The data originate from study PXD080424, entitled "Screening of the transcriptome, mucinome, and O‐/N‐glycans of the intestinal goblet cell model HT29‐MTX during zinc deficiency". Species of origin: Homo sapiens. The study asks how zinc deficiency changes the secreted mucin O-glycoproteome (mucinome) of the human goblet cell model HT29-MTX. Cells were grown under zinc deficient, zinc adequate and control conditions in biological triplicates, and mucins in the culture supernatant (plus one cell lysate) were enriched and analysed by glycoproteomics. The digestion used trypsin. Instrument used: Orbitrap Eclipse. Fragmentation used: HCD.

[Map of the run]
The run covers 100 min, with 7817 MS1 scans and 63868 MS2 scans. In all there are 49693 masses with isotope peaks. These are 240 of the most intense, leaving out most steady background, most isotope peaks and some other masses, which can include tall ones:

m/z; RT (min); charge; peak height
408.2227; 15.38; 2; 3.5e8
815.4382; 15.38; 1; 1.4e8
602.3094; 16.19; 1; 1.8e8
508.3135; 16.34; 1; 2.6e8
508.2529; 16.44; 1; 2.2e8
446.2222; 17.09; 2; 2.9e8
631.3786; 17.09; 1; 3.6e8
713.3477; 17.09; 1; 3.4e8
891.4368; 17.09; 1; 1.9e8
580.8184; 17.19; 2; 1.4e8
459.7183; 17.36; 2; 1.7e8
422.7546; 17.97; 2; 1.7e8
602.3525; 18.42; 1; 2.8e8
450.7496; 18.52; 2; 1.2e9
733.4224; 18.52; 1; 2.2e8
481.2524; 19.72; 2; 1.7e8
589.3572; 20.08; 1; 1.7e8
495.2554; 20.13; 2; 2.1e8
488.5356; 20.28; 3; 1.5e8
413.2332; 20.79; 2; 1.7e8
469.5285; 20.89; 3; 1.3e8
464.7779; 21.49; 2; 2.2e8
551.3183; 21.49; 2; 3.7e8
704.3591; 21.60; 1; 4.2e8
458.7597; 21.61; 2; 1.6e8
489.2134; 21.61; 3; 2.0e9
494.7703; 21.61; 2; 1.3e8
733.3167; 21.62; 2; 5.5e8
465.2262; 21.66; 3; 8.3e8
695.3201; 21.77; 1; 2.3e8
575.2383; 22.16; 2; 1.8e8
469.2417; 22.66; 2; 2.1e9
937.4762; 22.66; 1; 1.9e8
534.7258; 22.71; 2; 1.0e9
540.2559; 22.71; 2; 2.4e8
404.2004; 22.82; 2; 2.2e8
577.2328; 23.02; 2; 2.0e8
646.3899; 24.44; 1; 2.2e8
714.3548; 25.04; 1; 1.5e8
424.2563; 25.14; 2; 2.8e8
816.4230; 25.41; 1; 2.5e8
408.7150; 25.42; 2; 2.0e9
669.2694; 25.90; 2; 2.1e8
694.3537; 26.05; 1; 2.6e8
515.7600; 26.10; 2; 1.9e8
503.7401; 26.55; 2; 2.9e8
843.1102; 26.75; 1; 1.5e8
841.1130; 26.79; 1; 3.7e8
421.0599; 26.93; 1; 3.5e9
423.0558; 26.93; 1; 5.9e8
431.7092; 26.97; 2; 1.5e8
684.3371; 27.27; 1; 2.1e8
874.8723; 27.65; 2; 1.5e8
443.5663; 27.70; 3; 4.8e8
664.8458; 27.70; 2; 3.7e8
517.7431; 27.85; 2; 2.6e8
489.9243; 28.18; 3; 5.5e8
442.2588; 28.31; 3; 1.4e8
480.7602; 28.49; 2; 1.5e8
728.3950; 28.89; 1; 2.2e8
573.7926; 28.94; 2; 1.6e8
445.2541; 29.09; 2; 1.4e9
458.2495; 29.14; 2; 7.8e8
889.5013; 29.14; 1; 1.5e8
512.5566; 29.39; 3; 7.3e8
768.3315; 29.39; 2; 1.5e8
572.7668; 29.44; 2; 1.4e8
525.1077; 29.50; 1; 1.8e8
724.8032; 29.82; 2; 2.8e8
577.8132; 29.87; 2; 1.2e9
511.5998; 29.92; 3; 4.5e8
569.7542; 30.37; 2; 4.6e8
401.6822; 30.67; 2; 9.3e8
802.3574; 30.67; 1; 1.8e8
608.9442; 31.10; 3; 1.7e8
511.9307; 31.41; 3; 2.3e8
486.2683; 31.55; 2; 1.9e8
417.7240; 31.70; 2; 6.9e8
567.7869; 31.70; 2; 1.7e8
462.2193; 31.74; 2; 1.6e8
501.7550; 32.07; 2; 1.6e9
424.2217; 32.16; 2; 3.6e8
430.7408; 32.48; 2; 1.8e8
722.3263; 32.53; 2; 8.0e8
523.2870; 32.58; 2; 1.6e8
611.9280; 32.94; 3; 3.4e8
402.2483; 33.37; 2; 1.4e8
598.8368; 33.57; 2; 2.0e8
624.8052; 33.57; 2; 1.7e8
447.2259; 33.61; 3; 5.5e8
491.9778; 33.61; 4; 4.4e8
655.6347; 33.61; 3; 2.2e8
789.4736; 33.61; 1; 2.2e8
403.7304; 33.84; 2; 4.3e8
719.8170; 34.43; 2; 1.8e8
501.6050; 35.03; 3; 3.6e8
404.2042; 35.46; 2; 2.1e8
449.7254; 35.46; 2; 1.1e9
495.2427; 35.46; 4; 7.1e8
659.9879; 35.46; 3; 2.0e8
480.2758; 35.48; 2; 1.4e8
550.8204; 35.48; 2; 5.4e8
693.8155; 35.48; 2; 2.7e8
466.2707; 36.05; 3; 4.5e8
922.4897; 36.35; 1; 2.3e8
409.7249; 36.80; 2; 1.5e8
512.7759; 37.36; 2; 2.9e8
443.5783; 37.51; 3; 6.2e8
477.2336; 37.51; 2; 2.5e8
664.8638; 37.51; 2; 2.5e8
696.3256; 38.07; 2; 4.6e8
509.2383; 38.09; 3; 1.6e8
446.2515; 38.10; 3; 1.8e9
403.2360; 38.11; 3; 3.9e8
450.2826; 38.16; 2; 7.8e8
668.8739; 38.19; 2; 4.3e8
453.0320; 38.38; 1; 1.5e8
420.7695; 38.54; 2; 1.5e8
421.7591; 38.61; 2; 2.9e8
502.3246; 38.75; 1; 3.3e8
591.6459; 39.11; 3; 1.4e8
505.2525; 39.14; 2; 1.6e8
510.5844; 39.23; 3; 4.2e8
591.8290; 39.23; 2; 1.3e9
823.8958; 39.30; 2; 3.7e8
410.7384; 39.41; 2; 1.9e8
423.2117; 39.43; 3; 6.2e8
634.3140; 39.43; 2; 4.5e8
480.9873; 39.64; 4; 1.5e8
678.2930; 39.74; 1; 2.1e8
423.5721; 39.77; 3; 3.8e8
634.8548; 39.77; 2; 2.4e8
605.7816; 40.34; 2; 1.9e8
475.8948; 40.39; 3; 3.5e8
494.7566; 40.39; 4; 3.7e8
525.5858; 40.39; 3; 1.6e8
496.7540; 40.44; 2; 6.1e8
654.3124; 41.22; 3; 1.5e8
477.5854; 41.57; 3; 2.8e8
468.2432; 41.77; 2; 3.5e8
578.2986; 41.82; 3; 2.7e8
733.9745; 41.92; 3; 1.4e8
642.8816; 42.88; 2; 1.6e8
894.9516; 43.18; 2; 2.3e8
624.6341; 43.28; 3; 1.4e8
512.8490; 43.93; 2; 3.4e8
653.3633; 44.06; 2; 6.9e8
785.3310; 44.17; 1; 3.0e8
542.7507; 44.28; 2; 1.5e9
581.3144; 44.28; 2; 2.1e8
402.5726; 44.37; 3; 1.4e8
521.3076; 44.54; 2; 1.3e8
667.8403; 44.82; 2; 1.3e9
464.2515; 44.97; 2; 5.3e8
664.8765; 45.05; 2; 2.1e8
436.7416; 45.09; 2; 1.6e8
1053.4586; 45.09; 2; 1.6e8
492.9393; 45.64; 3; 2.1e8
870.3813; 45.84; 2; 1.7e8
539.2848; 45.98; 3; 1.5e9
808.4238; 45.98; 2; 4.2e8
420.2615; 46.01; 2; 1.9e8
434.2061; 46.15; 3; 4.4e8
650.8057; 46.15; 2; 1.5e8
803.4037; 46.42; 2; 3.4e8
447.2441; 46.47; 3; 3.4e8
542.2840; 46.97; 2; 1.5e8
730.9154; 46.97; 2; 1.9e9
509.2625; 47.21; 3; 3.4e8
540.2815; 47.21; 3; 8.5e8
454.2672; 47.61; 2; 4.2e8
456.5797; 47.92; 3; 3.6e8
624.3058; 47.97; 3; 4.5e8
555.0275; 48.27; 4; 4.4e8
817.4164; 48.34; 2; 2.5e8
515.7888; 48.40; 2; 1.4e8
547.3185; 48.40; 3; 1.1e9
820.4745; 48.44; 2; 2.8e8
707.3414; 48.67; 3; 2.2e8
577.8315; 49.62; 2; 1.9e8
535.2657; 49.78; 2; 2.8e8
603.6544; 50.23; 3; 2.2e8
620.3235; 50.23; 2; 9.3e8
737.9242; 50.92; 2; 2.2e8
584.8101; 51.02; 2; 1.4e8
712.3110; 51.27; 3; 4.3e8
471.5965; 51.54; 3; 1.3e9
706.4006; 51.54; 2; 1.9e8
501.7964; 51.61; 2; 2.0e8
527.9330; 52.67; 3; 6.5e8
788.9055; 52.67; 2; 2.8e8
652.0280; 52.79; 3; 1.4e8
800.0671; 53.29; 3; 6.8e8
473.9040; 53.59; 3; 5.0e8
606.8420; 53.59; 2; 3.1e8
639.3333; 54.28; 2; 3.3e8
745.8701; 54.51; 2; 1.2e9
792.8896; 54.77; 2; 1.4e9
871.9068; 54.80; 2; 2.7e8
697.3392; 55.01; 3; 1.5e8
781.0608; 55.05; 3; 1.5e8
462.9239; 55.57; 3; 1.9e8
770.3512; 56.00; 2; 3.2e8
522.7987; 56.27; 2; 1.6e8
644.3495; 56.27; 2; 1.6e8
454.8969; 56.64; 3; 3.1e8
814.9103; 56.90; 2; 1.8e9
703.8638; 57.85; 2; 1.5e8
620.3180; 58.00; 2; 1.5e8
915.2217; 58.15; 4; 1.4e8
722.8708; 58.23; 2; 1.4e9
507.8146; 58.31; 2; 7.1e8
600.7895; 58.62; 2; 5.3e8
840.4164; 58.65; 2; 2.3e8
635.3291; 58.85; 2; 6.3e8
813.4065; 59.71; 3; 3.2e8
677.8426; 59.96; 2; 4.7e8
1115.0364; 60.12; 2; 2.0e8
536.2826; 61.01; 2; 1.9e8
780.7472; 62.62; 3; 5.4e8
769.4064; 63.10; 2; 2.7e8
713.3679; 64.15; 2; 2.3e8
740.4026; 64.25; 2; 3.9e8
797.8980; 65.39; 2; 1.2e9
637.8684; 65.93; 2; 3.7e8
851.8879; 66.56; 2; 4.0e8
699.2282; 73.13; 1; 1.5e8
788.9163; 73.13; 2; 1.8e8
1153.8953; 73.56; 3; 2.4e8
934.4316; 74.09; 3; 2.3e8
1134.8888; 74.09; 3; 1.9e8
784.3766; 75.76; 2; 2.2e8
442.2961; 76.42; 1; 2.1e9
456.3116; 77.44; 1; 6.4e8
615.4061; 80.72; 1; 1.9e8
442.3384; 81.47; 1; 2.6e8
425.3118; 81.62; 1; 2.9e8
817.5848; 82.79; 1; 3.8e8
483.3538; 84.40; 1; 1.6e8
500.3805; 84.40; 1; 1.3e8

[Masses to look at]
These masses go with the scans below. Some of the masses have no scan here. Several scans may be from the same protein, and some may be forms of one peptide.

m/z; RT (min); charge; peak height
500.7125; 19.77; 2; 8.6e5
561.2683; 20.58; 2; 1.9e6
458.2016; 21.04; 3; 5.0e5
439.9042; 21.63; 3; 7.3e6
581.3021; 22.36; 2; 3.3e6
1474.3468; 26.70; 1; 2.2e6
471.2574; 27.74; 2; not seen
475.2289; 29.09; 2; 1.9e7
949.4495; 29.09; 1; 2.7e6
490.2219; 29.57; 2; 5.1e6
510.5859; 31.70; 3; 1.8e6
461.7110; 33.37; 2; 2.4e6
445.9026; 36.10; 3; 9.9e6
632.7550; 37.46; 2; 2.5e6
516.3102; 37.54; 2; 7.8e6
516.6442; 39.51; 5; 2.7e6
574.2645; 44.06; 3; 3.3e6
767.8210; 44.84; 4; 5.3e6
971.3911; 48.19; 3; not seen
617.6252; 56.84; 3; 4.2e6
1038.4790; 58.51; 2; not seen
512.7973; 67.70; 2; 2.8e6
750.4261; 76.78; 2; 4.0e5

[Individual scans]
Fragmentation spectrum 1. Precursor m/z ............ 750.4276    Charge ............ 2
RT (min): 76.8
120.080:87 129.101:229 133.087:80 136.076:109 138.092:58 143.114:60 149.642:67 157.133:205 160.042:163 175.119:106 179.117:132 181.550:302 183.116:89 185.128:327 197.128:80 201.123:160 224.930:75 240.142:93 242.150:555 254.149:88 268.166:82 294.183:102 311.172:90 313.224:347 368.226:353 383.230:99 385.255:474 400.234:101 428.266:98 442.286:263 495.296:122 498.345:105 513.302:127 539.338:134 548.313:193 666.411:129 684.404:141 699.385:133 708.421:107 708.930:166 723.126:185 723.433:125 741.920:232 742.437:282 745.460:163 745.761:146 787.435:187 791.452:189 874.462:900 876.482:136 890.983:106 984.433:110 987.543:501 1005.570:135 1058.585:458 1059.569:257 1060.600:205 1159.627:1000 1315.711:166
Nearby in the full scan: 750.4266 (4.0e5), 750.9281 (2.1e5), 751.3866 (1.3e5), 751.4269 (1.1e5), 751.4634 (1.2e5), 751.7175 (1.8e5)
Rank 1: LAGVTALSCWLPLR (prob. 99%)
Protein: Acyl-protein thioesterase 1 (LYPLA1, O75608)
Peak labels: {"157.133": "a2", "175.119": "y1", "185.128": "b2", "201.123": "internal VT", "242.150": "b3", "368.226": "y3-NH3", "385.255": "y3", "495.296": "b6-H2O", "498.345": "y4", "513.302": "b6", "787.435": "y6", "874.462": "y7", "987.543": "y8", "1058.585": "y9", "1159.627": "y10", "1315.711": "y12"}

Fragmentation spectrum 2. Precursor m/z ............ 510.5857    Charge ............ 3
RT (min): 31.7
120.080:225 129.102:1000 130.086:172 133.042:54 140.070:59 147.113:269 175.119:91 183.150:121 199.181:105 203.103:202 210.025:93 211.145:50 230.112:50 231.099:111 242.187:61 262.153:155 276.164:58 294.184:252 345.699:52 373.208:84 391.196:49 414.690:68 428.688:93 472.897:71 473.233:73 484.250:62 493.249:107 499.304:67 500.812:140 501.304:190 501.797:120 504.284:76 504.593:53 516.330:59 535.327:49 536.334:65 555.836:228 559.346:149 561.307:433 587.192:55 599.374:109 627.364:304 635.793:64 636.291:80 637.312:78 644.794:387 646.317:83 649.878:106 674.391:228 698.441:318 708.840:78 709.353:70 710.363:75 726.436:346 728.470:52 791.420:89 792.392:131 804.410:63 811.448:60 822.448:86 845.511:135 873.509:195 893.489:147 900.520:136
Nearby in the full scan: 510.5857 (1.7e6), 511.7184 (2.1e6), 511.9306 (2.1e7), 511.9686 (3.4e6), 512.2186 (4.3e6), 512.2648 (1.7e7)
Rank 1: LKC[+57.0215]DSDHLGLESR (prob. 99%)
Protein: Beta-1,3-galactosyl-O-glycosyl-glycoprotein beta-1,6-N-acetylglucosaminyltransferase 3 (GCNT3, O95395)
Peak labels: {"175.119": "y1", "242.187": "b2", "262.153": "y2", "391.196": "y3", "428.688": "b7^2", "472.897": "y12^3", "473.233": "y12^3 iso1", "504.284": "y4", "504.593": "parent-H2O^3", "561.307": "y5", "635.793": "y11-H2O^2", "636.291": "y11-H2O^2 iso1", "644.794": "y11^2", "674.391": "y6", "708.840": "y12^2", "811.448": "y7"}

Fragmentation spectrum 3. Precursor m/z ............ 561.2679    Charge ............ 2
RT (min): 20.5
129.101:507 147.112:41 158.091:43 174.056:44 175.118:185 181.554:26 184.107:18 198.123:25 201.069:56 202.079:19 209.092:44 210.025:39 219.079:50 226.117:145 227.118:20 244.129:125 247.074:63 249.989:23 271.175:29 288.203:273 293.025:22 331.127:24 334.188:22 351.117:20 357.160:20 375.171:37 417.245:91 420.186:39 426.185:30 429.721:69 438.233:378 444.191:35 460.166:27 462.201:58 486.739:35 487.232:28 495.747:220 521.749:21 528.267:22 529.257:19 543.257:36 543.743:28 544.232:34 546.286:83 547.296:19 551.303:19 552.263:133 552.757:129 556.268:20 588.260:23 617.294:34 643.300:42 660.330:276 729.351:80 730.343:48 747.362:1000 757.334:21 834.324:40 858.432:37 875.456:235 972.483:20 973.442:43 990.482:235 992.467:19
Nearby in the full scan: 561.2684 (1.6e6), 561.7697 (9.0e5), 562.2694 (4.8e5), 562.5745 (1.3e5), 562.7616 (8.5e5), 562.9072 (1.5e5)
Rank 1: MDKSNEELR (prob. 99%)
Protein: Laminin subunit beta-1 (LAMB1, P07942)
Peak labels: {"158.091": "y1-NH3", "175.118": "y1", "219.079": "a2", "244.129": "internal DK", "247.074": "b2", "271.175": "y2-NH3", "288.203": "y2", "331.127": "internal SNE", "357.160": "b3-H2O", "375.171": "b3", "417.245": "y3", "429.721": "y7-NH3^2", "438.233": "y7^2", "444.191": "b4-H2O", "460.166": "internal SNEE", "462.201": "b4", "486.739": "y8-H2O^2", "487.232": "y8-NH3^2", "495.747": "y8^2", "529.257": "y4-NH3", "546.286": "y4", "552.263": "parent-H2O^2", "552.757": "parent-NH3^2", "643.300": "y5-NH3", "660.330": "y5", "729.351": "y6-H2O", "747.362": "y6", "834.324": "b7", "858.432": "y7-NH3", "875.456": "y7", "990.482": "y8"}

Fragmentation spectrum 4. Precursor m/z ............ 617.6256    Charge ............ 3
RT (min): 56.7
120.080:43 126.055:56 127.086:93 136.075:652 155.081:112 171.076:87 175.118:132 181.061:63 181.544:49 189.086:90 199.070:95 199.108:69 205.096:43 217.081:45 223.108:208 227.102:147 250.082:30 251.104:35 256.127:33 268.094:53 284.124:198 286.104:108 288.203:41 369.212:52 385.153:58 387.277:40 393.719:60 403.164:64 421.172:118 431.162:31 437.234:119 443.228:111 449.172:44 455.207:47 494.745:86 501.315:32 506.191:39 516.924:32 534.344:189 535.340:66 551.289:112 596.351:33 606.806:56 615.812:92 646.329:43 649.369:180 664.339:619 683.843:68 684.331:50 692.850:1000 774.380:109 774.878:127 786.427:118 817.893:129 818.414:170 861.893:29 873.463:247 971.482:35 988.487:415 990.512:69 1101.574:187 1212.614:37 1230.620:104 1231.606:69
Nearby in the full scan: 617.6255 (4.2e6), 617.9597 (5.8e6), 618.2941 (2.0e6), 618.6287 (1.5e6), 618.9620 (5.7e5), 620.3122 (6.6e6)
Rank 1: ESSYGPEIDSHDFVLR (prob. 99%)
Protein: CMP-N-acetylneuraminate-beta-galactosamide-alpha-2,3-sialyltransferase 1 (ST3GAL1, Q11201)
Peak labels: {"120.080": "F immonium", "127.086": "internal GP-CO", "136.075": "Y immonium", "155.081": "internal GP", "175.118": "y1", "189.086": "a2", "199.070": "b2-H2O", "199.108": "internal PE-CO", "217.081": "b2", "223.108": "internal SY-CO", "227.102": "internal PE", "251.104": "internal SY", "284.124": "internal GPE", "286.104": "b3-H2O", "288.203": "y2", "387.277": "y3", "393.719": "y6^2", "437.234": "y7^2", "449.172": "b4-H2O", "494.745": "y8^2", "506.191": "b5-H2O", "534.344": "y4", "551.289": "y9^2", "606.806": "y10-H2O^2", "615.812": "y10^2", "649.369": "y5", "664.339": "y11^2", "683.843": "y12-H2O^2", "684.331": "y12-NH3^2", "692.850": "y12^2", "774.380": "y13^2", "774.878": "y13^2 iso1", "786.427": "y6", "817.893": "y14^2", "873.463": "y7", "988.487": "y8", "1101.574": "y9", "1212.614": "y10-H2O", "1230.620": "y10"}

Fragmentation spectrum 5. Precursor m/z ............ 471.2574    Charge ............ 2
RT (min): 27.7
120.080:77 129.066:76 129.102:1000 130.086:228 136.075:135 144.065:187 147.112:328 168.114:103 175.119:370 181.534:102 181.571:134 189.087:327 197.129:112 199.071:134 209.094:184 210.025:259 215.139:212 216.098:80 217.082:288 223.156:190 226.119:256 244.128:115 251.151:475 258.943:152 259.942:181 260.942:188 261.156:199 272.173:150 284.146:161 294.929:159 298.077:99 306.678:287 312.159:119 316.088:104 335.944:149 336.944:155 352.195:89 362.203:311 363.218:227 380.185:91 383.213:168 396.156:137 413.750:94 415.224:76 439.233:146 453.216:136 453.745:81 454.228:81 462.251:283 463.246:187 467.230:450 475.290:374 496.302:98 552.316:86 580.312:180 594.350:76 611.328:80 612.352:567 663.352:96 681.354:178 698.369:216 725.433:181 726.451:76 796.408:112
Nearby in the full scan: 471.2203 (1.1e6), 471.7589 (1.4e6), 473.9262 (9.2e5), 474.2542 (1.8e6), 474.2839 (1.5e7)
Rank 1: DTLHLTNK (prob. 99%)
Protein: Beta-1,3-galactosyl-O-glycosyl-glycoprotein beta-1,6-N-acetylglucosaminyltransferase 3 (GCNT3, O95395)
Peak labels: {"129.102": "y1-H2O", "130.086": "y1-NH3", "147.112": "y1", "189.087": "a2", "197.129": "internal TL-H2O", "199.071": "b2-H2O", "215.139": "internal TL", "216.098": "internal TN", "217.082": "b2", "223.156": "internal LH-CO", "244.128": "y2-NH3", "251.151": "internal LH", "261.156": "y2", "306.678": "y5^2", "312.159": "b3-H2O", "362.203": "y3", "363.218": "y6^2", "413.750": "y7^2", "439.233": "a4", "462.251": "parent-H2O^2", "467.230": "b4", "475.290": "y4", "552.316": "a5", "580.312": "b5", "612.352": "y5", "663.352": "b6-H2O", "681.354": "b6", "725.433": "y6"}

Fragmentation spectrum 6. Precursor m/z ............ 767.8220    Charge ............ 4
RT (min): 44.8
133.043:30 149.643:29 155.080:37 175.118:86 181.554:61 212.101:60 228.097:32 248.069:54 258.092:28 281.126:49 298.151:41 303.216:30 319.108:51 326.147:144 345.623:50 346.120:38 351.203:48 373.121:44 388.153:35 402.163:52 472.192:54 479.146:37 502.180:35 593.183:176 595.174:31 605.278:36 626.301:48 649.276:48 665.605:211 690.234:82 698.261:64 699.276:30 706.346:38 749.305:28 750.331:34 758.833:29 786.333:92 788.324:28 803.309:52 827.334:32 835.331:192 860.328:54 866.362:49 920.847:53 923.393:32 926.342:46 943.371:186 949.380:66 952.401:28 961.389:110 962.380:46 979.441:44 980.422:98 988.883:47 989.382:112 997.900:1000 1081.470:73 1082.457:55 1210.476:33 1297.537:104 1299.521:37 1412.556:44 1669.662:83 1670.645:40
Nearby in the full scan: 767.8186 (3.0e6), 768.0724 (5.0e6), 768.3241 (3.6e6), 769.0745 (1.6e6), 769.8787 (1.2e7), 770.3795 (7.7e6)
Rank 1: SC[+57.0215]AC[+57.0215]NPLGTIPGGNPC[+57.0215]DSETGHC[+57.0215]YC[+57.0215]KR (prob. 99%)
Protein: Laminin subunit beta-1 (LAMB1, P07942)
Peak labels: {"133.043": "C(cam) immonium", "155.080": "internal PG", "175.118": "y1", "212.101": "internal NP", "248.069": "b2", "258.092": "internal PC[+57.0215]", "303.216": "y2", "319.108": "b3", "326.147": "internal PGGN", "346.120": "internal AC[+57.0215]N", "373.121": "internal PC[+57.0215]D", "479.146": "b4", "593.183": "b5", "626.301": "y4", "649.276": "y10^2", "665.605": "y17^3", "690.234": "b6", "698.261": "y11-NH3^2", "786.333": "y5", "803.309": "b7", "835.331": "y13^2", "860.328": "b8", "920.847": "y15^2", "923.393": "y6", "943.371": "b9-H2O", "949.380": "y16^2", "961.389": "b9", "980.422": "y7", "988.883": "y17-H2O^2", "989.382": "y17-NH3^2", "997.900": "y17^2", "1081.470": "y8", "1297.537": "y10", "1412.556": "y11", "1669.662": "y13"}

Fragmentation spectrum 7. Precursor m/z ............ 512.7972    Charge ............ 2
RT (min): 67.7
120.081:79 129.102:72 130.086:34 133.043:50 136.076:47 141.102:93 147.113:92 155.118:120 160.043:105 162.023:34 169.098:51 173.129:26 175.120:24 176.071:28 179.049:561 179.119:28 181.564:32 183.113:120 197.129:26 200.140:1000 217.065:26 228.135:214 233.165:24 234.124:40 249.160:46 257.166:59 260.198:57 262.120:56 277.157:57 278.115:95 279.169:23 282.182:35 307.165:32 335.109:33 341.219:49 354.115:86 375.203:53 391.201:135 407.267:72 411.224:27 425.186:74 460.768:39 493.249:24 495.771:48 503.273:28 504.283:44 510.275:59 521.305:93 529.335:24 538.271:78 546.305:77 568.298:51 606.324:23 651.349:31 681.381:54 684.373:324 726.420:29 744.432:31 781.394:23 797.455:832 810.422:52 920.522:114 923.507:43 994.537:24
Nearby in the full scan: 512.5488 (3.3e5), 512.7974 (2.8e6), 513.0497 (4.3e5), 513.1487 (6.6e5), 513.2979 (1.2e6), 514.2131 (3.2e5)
Rank 1: NILYNFLK (prob. 99%)
Protein: Beta-1,3-galactosyl-O-glycosyl-glycoprotein beta-1,6-N-acetylglucosaminyltransferase 3 (GCNT3, O95395)
Peak labels: {"120.081": "F immonium", "129.102": "y1-H2O", "130.086": "y1-NH3", "136.076": "Y immonium", "147.113": "y1", "200.140": "a2", "228.135": "b2", "234.124": "internal NF-CO", "249.160": "internal LY-CO", "260.198": "y2", "262.120": "internal NF", "277.157": "internal LY", "278.115": "internal YN", "341.219": "b3", "375.203": "internal NFL", "391.201": "internal LYN", "407.267": "y3", "425.186": "internal YNF", "504.283": "b4", "521.305": "y4", "538.271": "internal LYNF", "684.373": "y5", "797.455": "y6"}
Likely also present: KISSIQSIVPALEIANAHR [z=4] - y1 175.120, b5 529.335, y5 568.298, y6 681.381, b7 744.432, y7 810.422, y8 923.507

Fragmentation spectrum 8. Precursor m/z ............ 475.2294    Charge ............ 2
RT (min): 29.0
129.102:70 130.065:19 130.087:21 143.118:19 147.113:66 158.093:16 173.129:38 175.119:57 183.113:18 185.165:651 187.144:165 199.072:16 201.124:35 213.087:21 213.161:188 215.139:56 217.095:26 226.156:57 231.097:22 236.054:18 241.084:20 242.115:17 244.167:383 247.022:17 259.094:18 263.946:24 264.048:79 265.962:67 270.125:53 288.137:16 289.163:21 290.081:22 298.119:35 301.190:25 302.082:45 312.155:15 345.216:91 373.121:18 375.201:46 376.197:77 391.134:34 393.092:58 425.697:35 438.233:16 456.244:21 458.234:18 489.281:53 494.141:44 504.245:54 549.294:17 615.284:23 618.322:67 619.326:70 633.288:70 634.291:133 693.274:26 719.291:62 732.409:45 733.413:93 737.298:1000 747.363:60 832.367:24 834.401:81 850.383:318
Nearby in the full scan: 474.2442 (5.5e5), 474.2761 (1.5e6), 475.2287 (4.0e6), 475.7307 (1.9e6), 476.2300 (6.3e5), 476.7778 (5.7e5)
Rank 1: VLNSC[+57.0215]SNR (prob. 90%)
Protein: Glutamate receptor ionotropic, NMDA 2A (GRIN2A, Q12879)
Peak labels: {"158.093": "y1-NH3", "175.119": "y1", "185.165": "a2", "213.161": "b2", "289.163": "y2", "376.197": "y3", "425.697": "y7^2", "719.291": "y6-H2O", "737.298": "y6", "832.367": "y7-H2O", "850.383": "y7"}
Likely also present: LSEELSGGR [z=2] - b2 201.124, y5 489.281, y6 618.322, y7 747.363, y8 834.401

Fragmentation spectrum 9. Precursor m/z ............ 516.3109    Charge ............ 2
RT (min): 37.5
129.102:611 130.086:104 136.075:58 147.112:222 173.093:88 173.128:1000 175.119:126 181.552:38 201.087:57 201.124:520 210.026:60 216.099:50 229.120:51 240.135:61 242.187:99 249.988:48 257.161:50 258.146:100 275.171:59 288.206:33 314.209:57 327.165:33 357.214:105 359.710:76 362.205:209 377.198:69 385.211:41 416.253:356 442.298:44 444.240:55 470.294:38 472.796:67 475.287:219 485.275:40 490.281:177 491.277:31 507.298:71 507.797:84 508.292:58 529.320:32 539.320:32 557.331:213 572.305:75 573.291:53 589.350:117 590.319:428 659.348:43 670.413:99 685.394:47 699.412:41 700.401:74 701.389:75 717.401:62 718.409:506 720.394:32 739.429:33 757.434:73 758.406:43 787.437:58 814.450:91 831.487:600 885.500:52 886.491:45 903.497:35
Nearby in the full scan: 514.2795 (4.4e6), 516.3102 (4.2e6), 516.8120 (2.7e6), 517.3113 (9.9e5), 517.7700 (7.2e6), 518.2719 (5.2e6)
Rank 1: SLLKDISQK (prob. 99%)
Protein: Laminin subunit beta-1 (LAMB1, P07942)
Peak labels: {"129.102": "y1-H2O", "130.086": "y1-NH3", "147.112": "y1", "173.128": "a2", "201.124": "b2", "216.099": "internal SQ", "229.120": "internal DI", "242.187": "internal LK", "257.161": "y2-H2O", "258.146": "y2-NH3", "275.171": "y2", "314.209": "b3", "357.214": "internal LKD", "359.710": "y6^2", "362.205": "y3", "416.253": "y7^2", "442.298": "b4", "470.294": "internal LLKD", "472.796": "y8^2", "475.287": "y4", "507.298": "parent-H2O^2", "507.797": "parent-NH3^2", "539.320": "b5-H2O", "557.331": "b5", "572.305": "y5-H2O", "573.291": "y5-NH3", "590.319": "y5", "670.413": "b6", "700.401": "y6-H2O", "701.389": "y6-NH3", "718.409": "y6", "739.429": "b7-H2O", "757.434": "b7", "831.487": "y7", "885.500": "b8"}

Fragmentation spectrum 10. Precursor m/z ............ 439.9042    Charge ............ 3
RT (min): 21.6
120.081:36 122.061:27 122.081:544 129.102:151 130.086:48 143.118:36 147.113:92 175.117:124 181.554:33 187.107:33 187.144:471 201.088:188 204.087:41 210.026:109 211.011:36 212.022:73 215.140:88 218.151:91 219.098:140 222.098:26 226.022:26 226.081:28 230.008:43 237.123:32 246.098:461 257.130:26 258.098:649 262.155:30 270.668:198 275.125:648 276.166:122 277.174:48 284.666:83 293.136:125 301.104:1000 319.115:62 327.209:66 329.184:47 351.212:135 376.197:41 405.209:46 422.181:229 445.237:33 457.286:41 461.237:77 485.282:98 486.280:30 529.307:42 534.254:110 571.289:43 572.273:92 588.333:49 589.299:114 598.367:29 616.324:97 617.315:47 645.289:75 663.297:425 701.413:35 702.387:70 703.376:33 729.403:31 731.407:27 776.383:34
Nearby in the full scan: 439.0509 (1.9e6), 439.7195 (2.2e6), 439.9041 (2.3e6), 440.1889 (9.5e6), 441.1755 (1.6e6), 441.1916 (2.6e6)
Rank 1: RKAEMLQNEAK (prob. 90%)
Protein: Laminin subunit beta-1 (LAMB1, P07942)
Peak labels: {"129.102": "y1-H2O", "130.086": "y1-NH3", "147.113": "y1", "218.151": "y2", "329.184": "y3-H2O", "457.286": "a4", "461.237": "y4", "485.282": "b4", "571.289": "y5-H2O", "572.273": "y5-NH3", "588.333": "a5", "589.299": "y5", "616.324": "b5", "701.413": "a6", "702.387": "y6", "729.403": "b6"}

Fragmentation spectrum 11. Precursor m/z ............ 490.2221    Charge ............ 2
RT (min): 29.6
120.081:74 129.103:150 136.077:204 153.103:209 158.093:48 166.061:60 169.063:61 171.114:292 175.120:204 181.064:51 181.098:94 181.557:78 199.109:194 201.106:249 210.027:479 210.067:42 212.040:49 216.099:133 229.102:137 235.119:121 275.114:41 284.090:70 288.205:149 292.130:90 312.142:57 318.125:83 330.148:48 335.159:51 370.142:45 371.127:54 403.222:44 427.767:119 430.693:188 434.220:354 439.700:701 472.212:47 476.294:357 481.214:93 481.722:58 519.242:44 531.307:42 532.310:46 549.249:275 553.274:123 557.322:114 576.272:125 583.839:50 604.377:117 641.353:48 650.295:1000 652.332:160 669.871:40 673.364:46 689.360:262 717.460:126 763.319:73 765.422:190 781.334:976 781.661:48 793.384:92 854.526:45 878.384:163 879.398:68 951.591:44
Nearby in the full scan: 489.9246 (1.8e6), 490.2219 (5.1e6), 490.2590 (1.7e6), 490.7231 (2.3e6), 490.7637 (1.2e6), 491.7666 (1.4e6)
Rank 1: TPMTDVC[+57.0215]R (prob. 99%)
Protein: Laminin subunit beta-1 (LAMB1, P07942)
Peak labels: {"158.093": "y1-NH3", "171.114": "a2", "175.120": "y1", "181.098": "b2-H2O", "199.109": "b2", "201.106": "internal PM-CO", "229.102": "internal PM", "312.142": "b3-H2O", "318.125": "y2-NH3", "330.148": "b3", "430.693": "y7-H2O^2", "434.220": "y3", "439.700": "y7^2", "481.214": "parent-H2O^2", "549.249": "y4", "650.295": "y5", "763.319": "y6-H2O", "781.334": "y6", "878.384": "y7"}

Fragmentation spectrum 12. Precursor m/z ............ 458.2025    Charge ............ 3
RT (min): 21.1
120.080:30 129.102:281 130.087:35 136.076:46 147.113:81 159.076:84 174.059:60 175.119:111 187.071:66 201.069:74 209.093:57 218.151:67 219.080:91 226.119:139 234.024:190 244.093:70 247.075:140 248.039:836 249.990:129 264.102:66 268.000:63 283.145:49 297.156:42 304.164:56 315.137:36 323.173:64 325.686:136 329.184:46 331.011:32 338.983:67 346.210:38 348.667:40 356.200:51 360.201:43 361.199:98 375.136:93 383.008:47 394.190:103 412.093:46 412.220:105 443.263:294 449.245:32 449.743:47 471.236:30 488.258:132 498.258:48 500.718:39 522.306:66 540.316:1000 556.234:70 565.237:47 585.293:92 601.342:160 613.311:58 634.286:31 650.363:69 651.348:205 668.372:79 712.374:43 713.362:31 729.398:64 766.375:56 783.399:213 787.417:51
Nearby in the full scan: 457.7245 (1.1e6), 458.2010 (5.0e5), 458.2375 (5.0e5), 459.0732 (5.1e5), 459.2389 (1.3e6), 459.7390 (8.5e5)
Rank 1: DKEGDDQSHWR (prob. 90%)
Protein: Carbonic anhydrase 9 (CA9, Q16790)
Peak labels: {"175.119": "y1", "226.119": "b2-H2O", "348.667": "y5-NH3^2", "361.199": "y2", "498.258": "y3", "500.718": "y8^2", "556.234": "y9-H2O^2", "565.237": "y9^2", "585.293": "y4"}
Likely also present: MDQPPQAK [z=2] - y1 147.113, y2 218.151, b2 247.075, y3 346.210, b3 375.136, y4 443.263, y5 540.316, y6 668.372, y7 783.399

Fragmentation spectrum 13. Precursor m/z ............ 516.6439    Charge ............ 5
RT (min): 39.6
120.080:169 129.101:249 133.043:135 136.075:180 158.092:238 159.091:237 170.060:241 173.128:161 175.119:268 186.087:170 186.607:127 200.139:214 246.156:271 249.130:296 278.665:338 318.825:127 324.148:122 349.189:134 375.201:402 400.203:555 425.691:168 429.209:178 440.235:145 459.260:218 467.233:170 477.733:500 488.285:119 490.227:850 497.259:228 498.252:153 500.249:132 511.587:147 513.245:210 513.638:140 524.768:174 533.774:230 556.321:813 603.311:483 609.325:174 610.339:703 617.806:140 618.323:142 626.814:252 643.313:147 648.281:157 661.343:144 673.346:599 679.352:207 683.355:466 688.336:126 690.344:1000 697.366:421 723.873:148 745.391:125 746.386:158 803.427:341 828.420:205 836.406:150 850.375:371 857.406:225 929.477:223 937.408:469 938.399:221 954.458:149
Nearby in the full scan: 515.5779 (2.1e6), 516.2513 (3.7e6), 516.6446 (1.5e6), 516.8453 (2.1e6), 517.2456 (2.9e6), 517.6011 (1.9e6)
Rank 1: WQGHEGDIDKGAPYAPC[+57.0215]SGIHQR (prob. 90%)
Protein: Beta-1,3-galactosyl-O-glycosyl-glycoprotein beta-1,6-N-acetylglucosaminyltransferase 3 (GCNT3, O95395)
Peak labels: {"133.043": "C(cam) immonium", "136.075": "Y immonium", "158.092": "y1-NH3", "159.091": "W immonium", "175.119": "y1", "318.825": "y8^3", "349.189": "y6^2", "429.209": "y7^2", "440.235": "y3", "477.733": "y8^2", "513.245": "y9^2", "610.339": "y5", "643.313": "y11^2", "679.352": "y6-H2O", "697.366": "y6", "857.406": "y7", "954.458": "y8"}

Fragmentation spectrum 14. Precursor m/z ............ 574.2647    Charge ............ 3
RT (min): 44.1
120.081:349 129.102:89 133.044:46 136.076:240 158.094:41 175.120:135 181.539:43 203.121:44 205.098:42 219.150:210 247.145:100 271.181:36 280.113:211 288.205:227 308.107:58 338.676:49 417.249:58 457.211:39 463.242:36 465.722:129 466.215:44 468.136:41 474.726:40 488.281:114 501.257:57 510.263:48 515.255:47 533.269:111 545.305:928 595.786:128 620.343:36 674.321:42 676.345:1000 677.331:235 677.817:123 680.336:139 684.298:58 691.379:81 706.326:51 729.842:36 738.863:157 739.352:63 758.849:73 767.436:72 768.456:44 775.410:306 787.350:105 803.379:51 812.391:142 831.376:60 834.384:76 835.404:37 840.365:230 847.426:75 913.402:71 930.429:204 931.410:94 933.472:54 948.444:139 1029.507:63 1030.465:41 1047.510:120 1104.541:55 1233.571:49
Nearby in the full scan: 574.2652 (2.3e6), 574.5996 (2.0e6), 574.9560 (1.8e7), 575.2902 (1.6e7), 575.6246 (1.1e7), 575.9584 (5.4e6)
Rank 1: FGYYGDALQQDC[+57.0215]RK (prob. 90%)
Protein: Laminin subunit beta-1 (LAMB1, P07942)
Peak labels: {"120.081": "F immonium", "129.102": "y1-H2O", "133.044": "C(cam) immonium", "136.076": "Y immonium", "205.098": "b2", "463.242": "y3", "465.722": "y7-NH3^2", "595.786": "y10^2", "706.326": "y5", "758.849": "y12^2", "787.350": "y13^2", "834.384": "y6", "930.429": "y7-NH3"}
Likely also present: C[+57.0215]FC[+57.0215]FGATER [z=2] - y1 175.120, b2 308.107, b3 468.136, y5 533.269, y6 680.336, y7 840.365

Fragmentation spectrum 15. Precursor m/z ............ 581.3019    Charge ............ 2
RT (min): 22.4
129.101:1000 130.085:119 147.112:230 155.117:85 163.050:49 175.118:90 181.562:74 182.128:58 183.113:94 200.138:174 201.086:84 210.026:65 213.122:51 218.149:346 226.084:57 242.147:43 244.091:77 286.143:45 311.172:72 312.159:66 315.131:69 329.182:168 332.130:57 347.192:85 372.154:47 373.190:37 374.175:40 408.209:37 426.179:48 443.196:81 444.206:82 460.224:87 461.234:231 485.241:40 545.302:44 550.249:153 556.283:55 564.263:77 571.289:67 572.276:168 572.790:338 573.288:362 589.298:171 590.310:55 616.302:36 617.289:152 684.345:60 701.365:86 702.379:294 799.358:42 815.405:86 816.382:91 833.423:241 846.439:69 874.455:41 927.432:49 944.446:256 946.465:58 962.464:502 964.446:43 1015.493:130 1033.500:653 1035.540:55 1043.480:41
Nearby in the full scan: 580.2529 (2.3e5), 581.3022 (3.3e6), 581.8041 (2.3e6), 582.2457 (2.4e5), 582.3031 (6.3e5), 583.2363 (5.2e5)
Relative to scan 10, this peptide measures about 156.10 Da lighter. The peaks in common include that scan's y1, y2, y4, y5 and y6. Moved by the same mass: that scan's b4 to 329.182 (b3 here), b5 to 460.224 (b4 here).
Rank 1: KAEMLQNEAK (prob. 99%)
Protein: Laminin subunit beta-1 (LAMB1, P07942)
Peak labels: {"129.101": "y1-H2O", "130.085": "y1-NH3", "147.112": "y1", "182.128": "b2-H2O", "183.113": "b2-NH3", "200.138": "b2", "201.086": "internal AE", "218.149": "y2", "226.084": "internal NE-H2O", "244.091": "internal NE", "286.143": "y5-H2O^2", "311.172": "b3-H2O", "312.159": "b3-NH3", "315.131": "internal NEA", "329.182": "b3", "332.130": "internal AEM", "347.192": "y3", "372.154": "internal QNE", "373.190": "internal MLQ", "374.175": "internal EML", "408.209": "b7^2", "443.196": "b4-NH3", "444.206": "y4-NH3", "460.224": "b4", "461.234": "y4", "556.283": "b5-NH3", "571.289": "y5-H2O", "572.276": "y5-NH3", "572.790": "parent-NH3^2", "573.288": "parent-NH3^2 iso1", "589.298": "y5", "684.345": "b6-NH3", "701.365": "b6", "702.379": "y6", "815.405": "b7", "816.382": "y7-NH3", "833.423": "y7", "927.432": "b8-NH3", "944.446": "b8", "962.464": "y8", "1015.493": "b9", "1033.500": "y9"}

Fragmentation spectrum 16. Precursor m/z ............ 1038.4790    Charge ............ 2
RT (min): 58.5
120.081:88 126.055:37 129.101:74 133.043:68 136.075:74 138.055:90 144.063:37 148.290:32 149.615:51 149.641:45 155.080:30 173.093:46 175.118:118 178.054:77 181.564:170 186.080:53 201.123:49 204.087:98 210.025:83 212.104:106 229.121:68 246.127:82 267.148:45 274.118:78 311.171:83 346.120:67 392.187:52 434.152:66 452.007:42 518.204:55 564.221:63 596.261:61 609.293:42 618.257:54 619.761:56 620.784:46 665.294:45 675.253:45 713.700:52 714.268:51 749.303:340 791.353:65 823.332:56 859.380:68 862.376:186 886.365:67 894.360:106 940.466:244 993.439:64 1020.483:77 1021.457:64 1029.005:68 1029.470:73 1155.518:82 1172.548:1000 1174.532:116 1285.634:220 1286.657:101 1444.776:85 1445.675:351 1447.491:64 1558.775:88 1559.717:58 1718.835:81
Rank 1: ATGQC[+57.0215]LC[+57.0215]LPNVIGQNC[+57.0215]DR (prob. 99%)
Protein: Laminin subunit beta-1 (LAMB1, P07942)
Peak labels: {"133.043": "C(cam) immonium", "155.080": "b2-H2O", "173.093": "b2", "175.118": "y1", "212.104": "b3-H2O", "311.171": "internal PNV", "346.120": "internal GQC[+57.0215]", "434.152": "internal C[+57.0215]LC[+57.0215]", "518.204": "b5", "564.221": "y4", "675.253": "y5-NH3", "749.303": "y6", "862.376": "y7", "1029.470": "parent-H2O^2", "1155.518": "y10-NH3", "1172.548": "y10", "1285.634": "y11", "1445.675": "y12"}

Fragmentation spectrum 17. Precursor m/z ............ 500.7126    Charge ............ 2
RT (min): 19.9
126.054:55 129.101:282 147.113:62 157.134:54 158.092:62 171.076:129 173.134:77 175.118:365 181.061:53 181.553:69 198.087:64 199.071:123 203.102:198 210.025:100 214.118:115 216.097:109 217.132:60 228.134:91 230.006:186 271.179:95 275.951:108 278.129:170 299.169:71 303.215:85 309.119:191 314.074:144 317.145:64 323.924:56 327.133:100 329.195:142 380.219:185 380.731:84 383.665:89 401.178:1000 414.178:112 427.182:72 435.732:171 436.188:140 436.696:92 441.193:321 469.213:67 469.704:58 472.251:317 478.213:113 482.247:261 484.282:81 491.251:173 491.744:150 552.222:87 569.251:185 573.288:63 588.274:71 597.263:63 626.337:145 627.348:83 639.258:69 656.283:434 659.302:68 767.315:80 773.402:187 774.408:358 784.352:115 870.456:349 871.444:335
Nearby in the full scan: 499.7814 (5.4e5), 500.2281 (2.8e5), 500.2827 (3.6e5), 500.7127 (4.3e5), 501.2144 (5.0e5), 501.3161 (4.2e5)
Rank 1: ESQSQYCR (prob. 99%)
Protein: Beta-1,3-galactosyl-O-glycosyl-glycoprotein beta-1,6-N-acetylglucosaminyltransferase 3 (GCNT3, O95395)
Peak labels: {"158.092": "y1-NH3", "175.118": "y1", "199.071": "b2-H2O", "278.129": "y2", "317.145": "a3", "327.133": "b3-H2O", "383.665": "y6-H2O^2", "427.182": "y7-H2O^2", "436.188": "y7^2", "441.193": "y3", "552.222": "y4-NH3", "569.251": "y4", "639.258": "y5-NH3", "656.283": "y5", "767.315": "y6-NH3"}

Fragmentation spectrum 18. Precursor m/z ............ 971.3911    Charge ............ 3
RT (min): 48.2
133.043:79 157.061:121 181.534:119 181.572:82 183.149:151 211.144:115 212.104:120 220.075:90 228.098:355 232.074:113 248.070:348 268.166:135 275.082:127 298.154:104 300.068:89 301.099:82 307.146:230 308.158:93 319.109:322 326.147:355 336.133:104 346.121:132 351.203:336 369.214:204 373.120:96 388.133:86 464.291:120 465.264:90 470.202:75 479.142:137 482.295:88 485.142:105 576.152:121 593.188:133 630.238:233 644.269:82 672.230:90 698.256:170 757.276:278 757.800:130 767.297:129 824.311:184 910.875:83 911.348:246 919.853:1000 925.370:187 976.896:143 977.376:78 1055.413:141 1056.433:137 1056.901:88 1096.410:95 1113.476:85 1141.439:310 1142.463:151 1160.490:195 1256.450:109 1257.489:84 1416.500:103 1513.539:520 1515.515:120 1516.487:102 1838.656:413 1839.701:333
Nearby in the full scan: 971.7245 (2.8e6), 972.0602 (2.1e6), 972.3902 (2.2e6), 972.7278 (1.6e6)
Compared with scan 6, this peptide measures about 156.11 Da lighter. Shared peaks include scan 6's b2, b3, b4 and b5. Moved by the same mass: that scan's y4 to 470.202 (y3 here), y5 to 630.238 (y4 here), y6 to 767.297 (y5 here), y7 to 824.311 (y6 here), y8 to 925.370 (y7 here).
Rank 1: SC[+57.0215]AC[+57.0215]NPLGTIPGGNPC[+57.0215]DSETGHC[+57.0215]YC[+57.0215]K (prob. 99%)
Protein: Laminin subunit beta-1 (LAMB1, P07942)
Peak labels: {"133.043": "C(cam) immonium", "183.149": "internal PL-CO", "211.144": "internal PL", "212.104": "internal NP", "220.075": "a2", "232.074": "internal C[+57.0215]A", "248.070": "b2", "268.166": "internal PLG", "275.082": "internal C[+57.0215]N", "301.099": "b3-H2O", "307.146": "y2", "319.109": "b3", "326.147": "internal PGGN", "346.121": "internal AC[+57.0215]N", "369.214": "internal PLGT", "373.120": "internal PC[+57.0215]D", "470.202": "y3", "479.142": "b4", "482.295": "internal PLGTI", "576.152": "b5-NH3", "593.188": "b5", "630.238": "y4", "672.230": "b6-H2O", "757.276": "y12^2", "767.297": "y5", "824.311": "y6", "911.348": "y16-NH3^2", "919.853": "y16^2", "925.370": "y7", "1055.413": "y19^2", "1141.439": "y9", "1160.490": "y21^2", "1256.450": "y10", "1416.500": "y11", "1513.539": "y12", "1838.656": "y16"}

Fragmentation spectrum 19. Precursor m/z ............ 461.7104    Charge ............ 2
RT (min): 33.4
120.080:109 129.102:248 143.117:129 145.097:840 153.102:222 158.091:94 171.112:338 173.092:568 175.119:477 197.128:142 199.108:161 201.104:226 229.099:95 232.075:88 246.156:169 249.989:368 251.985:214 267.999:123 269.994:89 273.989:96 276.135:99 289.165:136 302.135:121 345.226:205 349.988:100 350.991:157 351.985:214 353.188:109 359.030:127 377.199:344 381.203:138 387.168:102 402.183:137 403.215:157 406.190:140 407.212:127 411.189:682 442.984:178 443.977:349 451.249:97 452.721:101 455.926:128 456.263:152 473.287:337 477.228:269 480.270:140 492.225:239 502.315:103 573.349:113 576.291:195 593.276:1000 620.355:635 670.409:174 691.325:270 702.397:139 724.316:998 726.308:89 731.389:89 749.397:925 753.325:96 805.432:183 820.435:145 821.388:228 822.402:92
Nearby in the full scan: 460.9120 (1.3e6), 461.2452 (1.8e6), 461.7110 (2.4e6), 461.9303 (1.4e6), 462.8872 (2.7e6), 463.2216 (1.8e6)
Compared with scan 11, this peptide measures about 57.02 Da lighter. Shared peaks include that scan's b2 and y1. Moved by the same mass, divided by the ion's charge: scan 11's y3 to 377.199, y4 to 492.225, y5 to 593.276, y6 to 724.316, y7^2 to 411.189.
Rank 1: TPMTDVCR (prob. 99%)
Protein: Laminin subunit beta-1 (LAMB1, P07942)
Peak labels: {"158.091": "y1-NH3", "171.112": "a2", "175.119": "y1", "199.108": "b2", "377.199": "y3", "402.183": "y7-H2O^2", "411.189": "y7^2", "492.225": "y4", "593.276": "y5", "724.316": "y6"}

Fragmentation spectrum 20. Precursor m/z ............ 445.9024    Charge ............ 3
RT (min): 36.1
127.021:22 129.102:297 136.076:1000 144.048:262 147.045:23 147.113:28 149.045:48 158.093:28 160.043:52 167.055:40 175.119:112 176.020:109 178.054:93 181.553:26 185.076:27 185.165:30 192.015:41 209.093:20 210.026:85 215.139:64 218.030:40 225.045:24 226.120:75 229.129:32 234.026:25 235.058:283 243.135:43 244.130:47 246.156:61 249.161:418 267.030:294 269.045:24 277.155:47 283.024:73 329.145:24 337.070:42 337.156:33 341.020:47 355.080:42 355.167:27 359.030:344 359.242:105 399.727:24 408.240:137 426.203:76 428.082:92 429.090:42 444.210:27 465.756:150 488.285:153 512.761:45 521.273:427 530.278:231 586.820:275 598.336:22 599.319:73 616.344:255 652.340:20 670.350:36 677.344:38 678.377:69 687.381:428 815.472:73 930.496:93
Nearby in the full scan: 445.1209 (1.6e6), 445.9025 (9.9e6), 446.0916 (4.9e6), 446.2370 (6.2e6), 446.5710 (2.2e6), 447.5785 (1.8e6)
Rank 1: YLEDKAQELAR (prob. 99%)
Protein: Laminin subunit beta-1 (LAMB1, P07942)
Peak labels: {"136.076": "Y immonium", "158.093": "y1-NH3", "175.119": "y1", "215.139": "internal LE-CO", "229.129": "y2-NH3", "243.135": "internal LE", "244.130": "internal DK", "246.156": "y2", "249.161": "a2", "277.155": "b2", "329.145": "internal AQE", "359.242": "y3", "399.727": "y7-NH3^2", "408.240": "y7^2", "444.210": "internal EDKA", "465.756": "y8^2", "488.285": "y4", "521.273": "y9-H2O^2", "530.278": "y9^2", "586.820": "y10^2", "598.336": "y5-H2O", "599.319": "y5-NH3", "616.344": "y5", "670.350": "y6-NH3", "687.381": "y6", "815.472": "y7", "930.496": "y8"}

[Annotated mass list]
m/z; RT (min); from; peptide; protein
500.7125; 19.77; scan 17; ESQSQYCR; GCNT3
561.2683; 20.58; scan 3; MDKSNEELR; LAMB1
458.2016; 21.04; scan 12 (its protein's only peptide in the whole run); DKEGDDQSHWR; CA9 (rests on one peptide)
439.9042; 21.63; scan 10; RKAEMLQNEAK; LAMB1
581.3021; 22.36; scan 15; KAEMLQNEAK; LAMB1
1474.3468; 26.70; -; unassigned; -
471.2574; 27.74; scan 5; DTLHLTNK; GCNT3
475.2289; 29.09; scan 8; VLNSC[+57.0215]SNR; GRIN2A
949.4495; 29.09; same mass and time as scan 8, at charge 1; VLNSC[+57.0215]SNR; GRIN2A
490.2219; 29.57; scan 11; TPMTDVC[+57.0215]R; LAMB1
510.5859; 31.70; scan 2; LKC[+57.0215]DSDHLGLESR; GCNT3
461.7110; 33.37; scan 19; TPMTDVCR; LAMB1
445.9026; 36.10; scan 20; YLEDKAQELAR; LAMB1
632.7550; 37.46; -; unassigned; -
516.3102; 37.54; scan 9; SLLKDISQK; LAMB1
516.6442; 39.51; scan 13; WQGHEGDIDKGAPYAPC[+57.0215]SGIHQR; GCNT3
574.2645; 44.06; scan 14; FGYYGDALQQDC[+57.0215]RK; LAMB1
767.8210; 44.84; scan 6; SC[+57.0215]AC[+57.0215]NPLGTIPGGNPC[+57.0215]DSETGHC[+57.0215]YC[+57.0215]KR; LAMB1
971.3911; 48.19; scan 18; SC[+57.0215]AC[+57.0215]NPLGTIPGGNPC[+57.0215]DSETGHC[+57.0215]YC[+57.0215]K; LAMB1
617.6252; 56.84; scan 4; ESSYGPEIDSHDFVLR; ST3GAL1
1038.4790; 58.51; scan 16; ATGQC[+57.0215]LC[+57.0215]LPNVIGQNC[+57.0215]DR; LAMB1
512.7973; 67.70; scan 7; NILYNFLK; GCNT3
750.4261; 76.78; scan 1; LAGVTALSCWLPLR; LYPLA1

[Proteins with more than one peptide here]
- Scans 2, 5, 7, 13 and 17: 5 peptides of Beta-1,3-galactosyl-O-glycosyl-glycoprotein beta-1,6-N-acetylglucosaminyltransferase 3 (GCNT3, O95395). These scans cover residues 33-61, 274-281 and 366-388 of its 438 residues.
- Scans 3, 6, 9, 10, 11, 14, 15, 16, 18, 19 and 20: 10 peptides of Laminin subunit beta-1 (LAMB1, P07942). These scans cover residues 457-483, 749-756, 1014-1027, 1050-1067, 1493-1501, 1717-1727, 1753-1763 and 1770-1778 of its 1786 residues.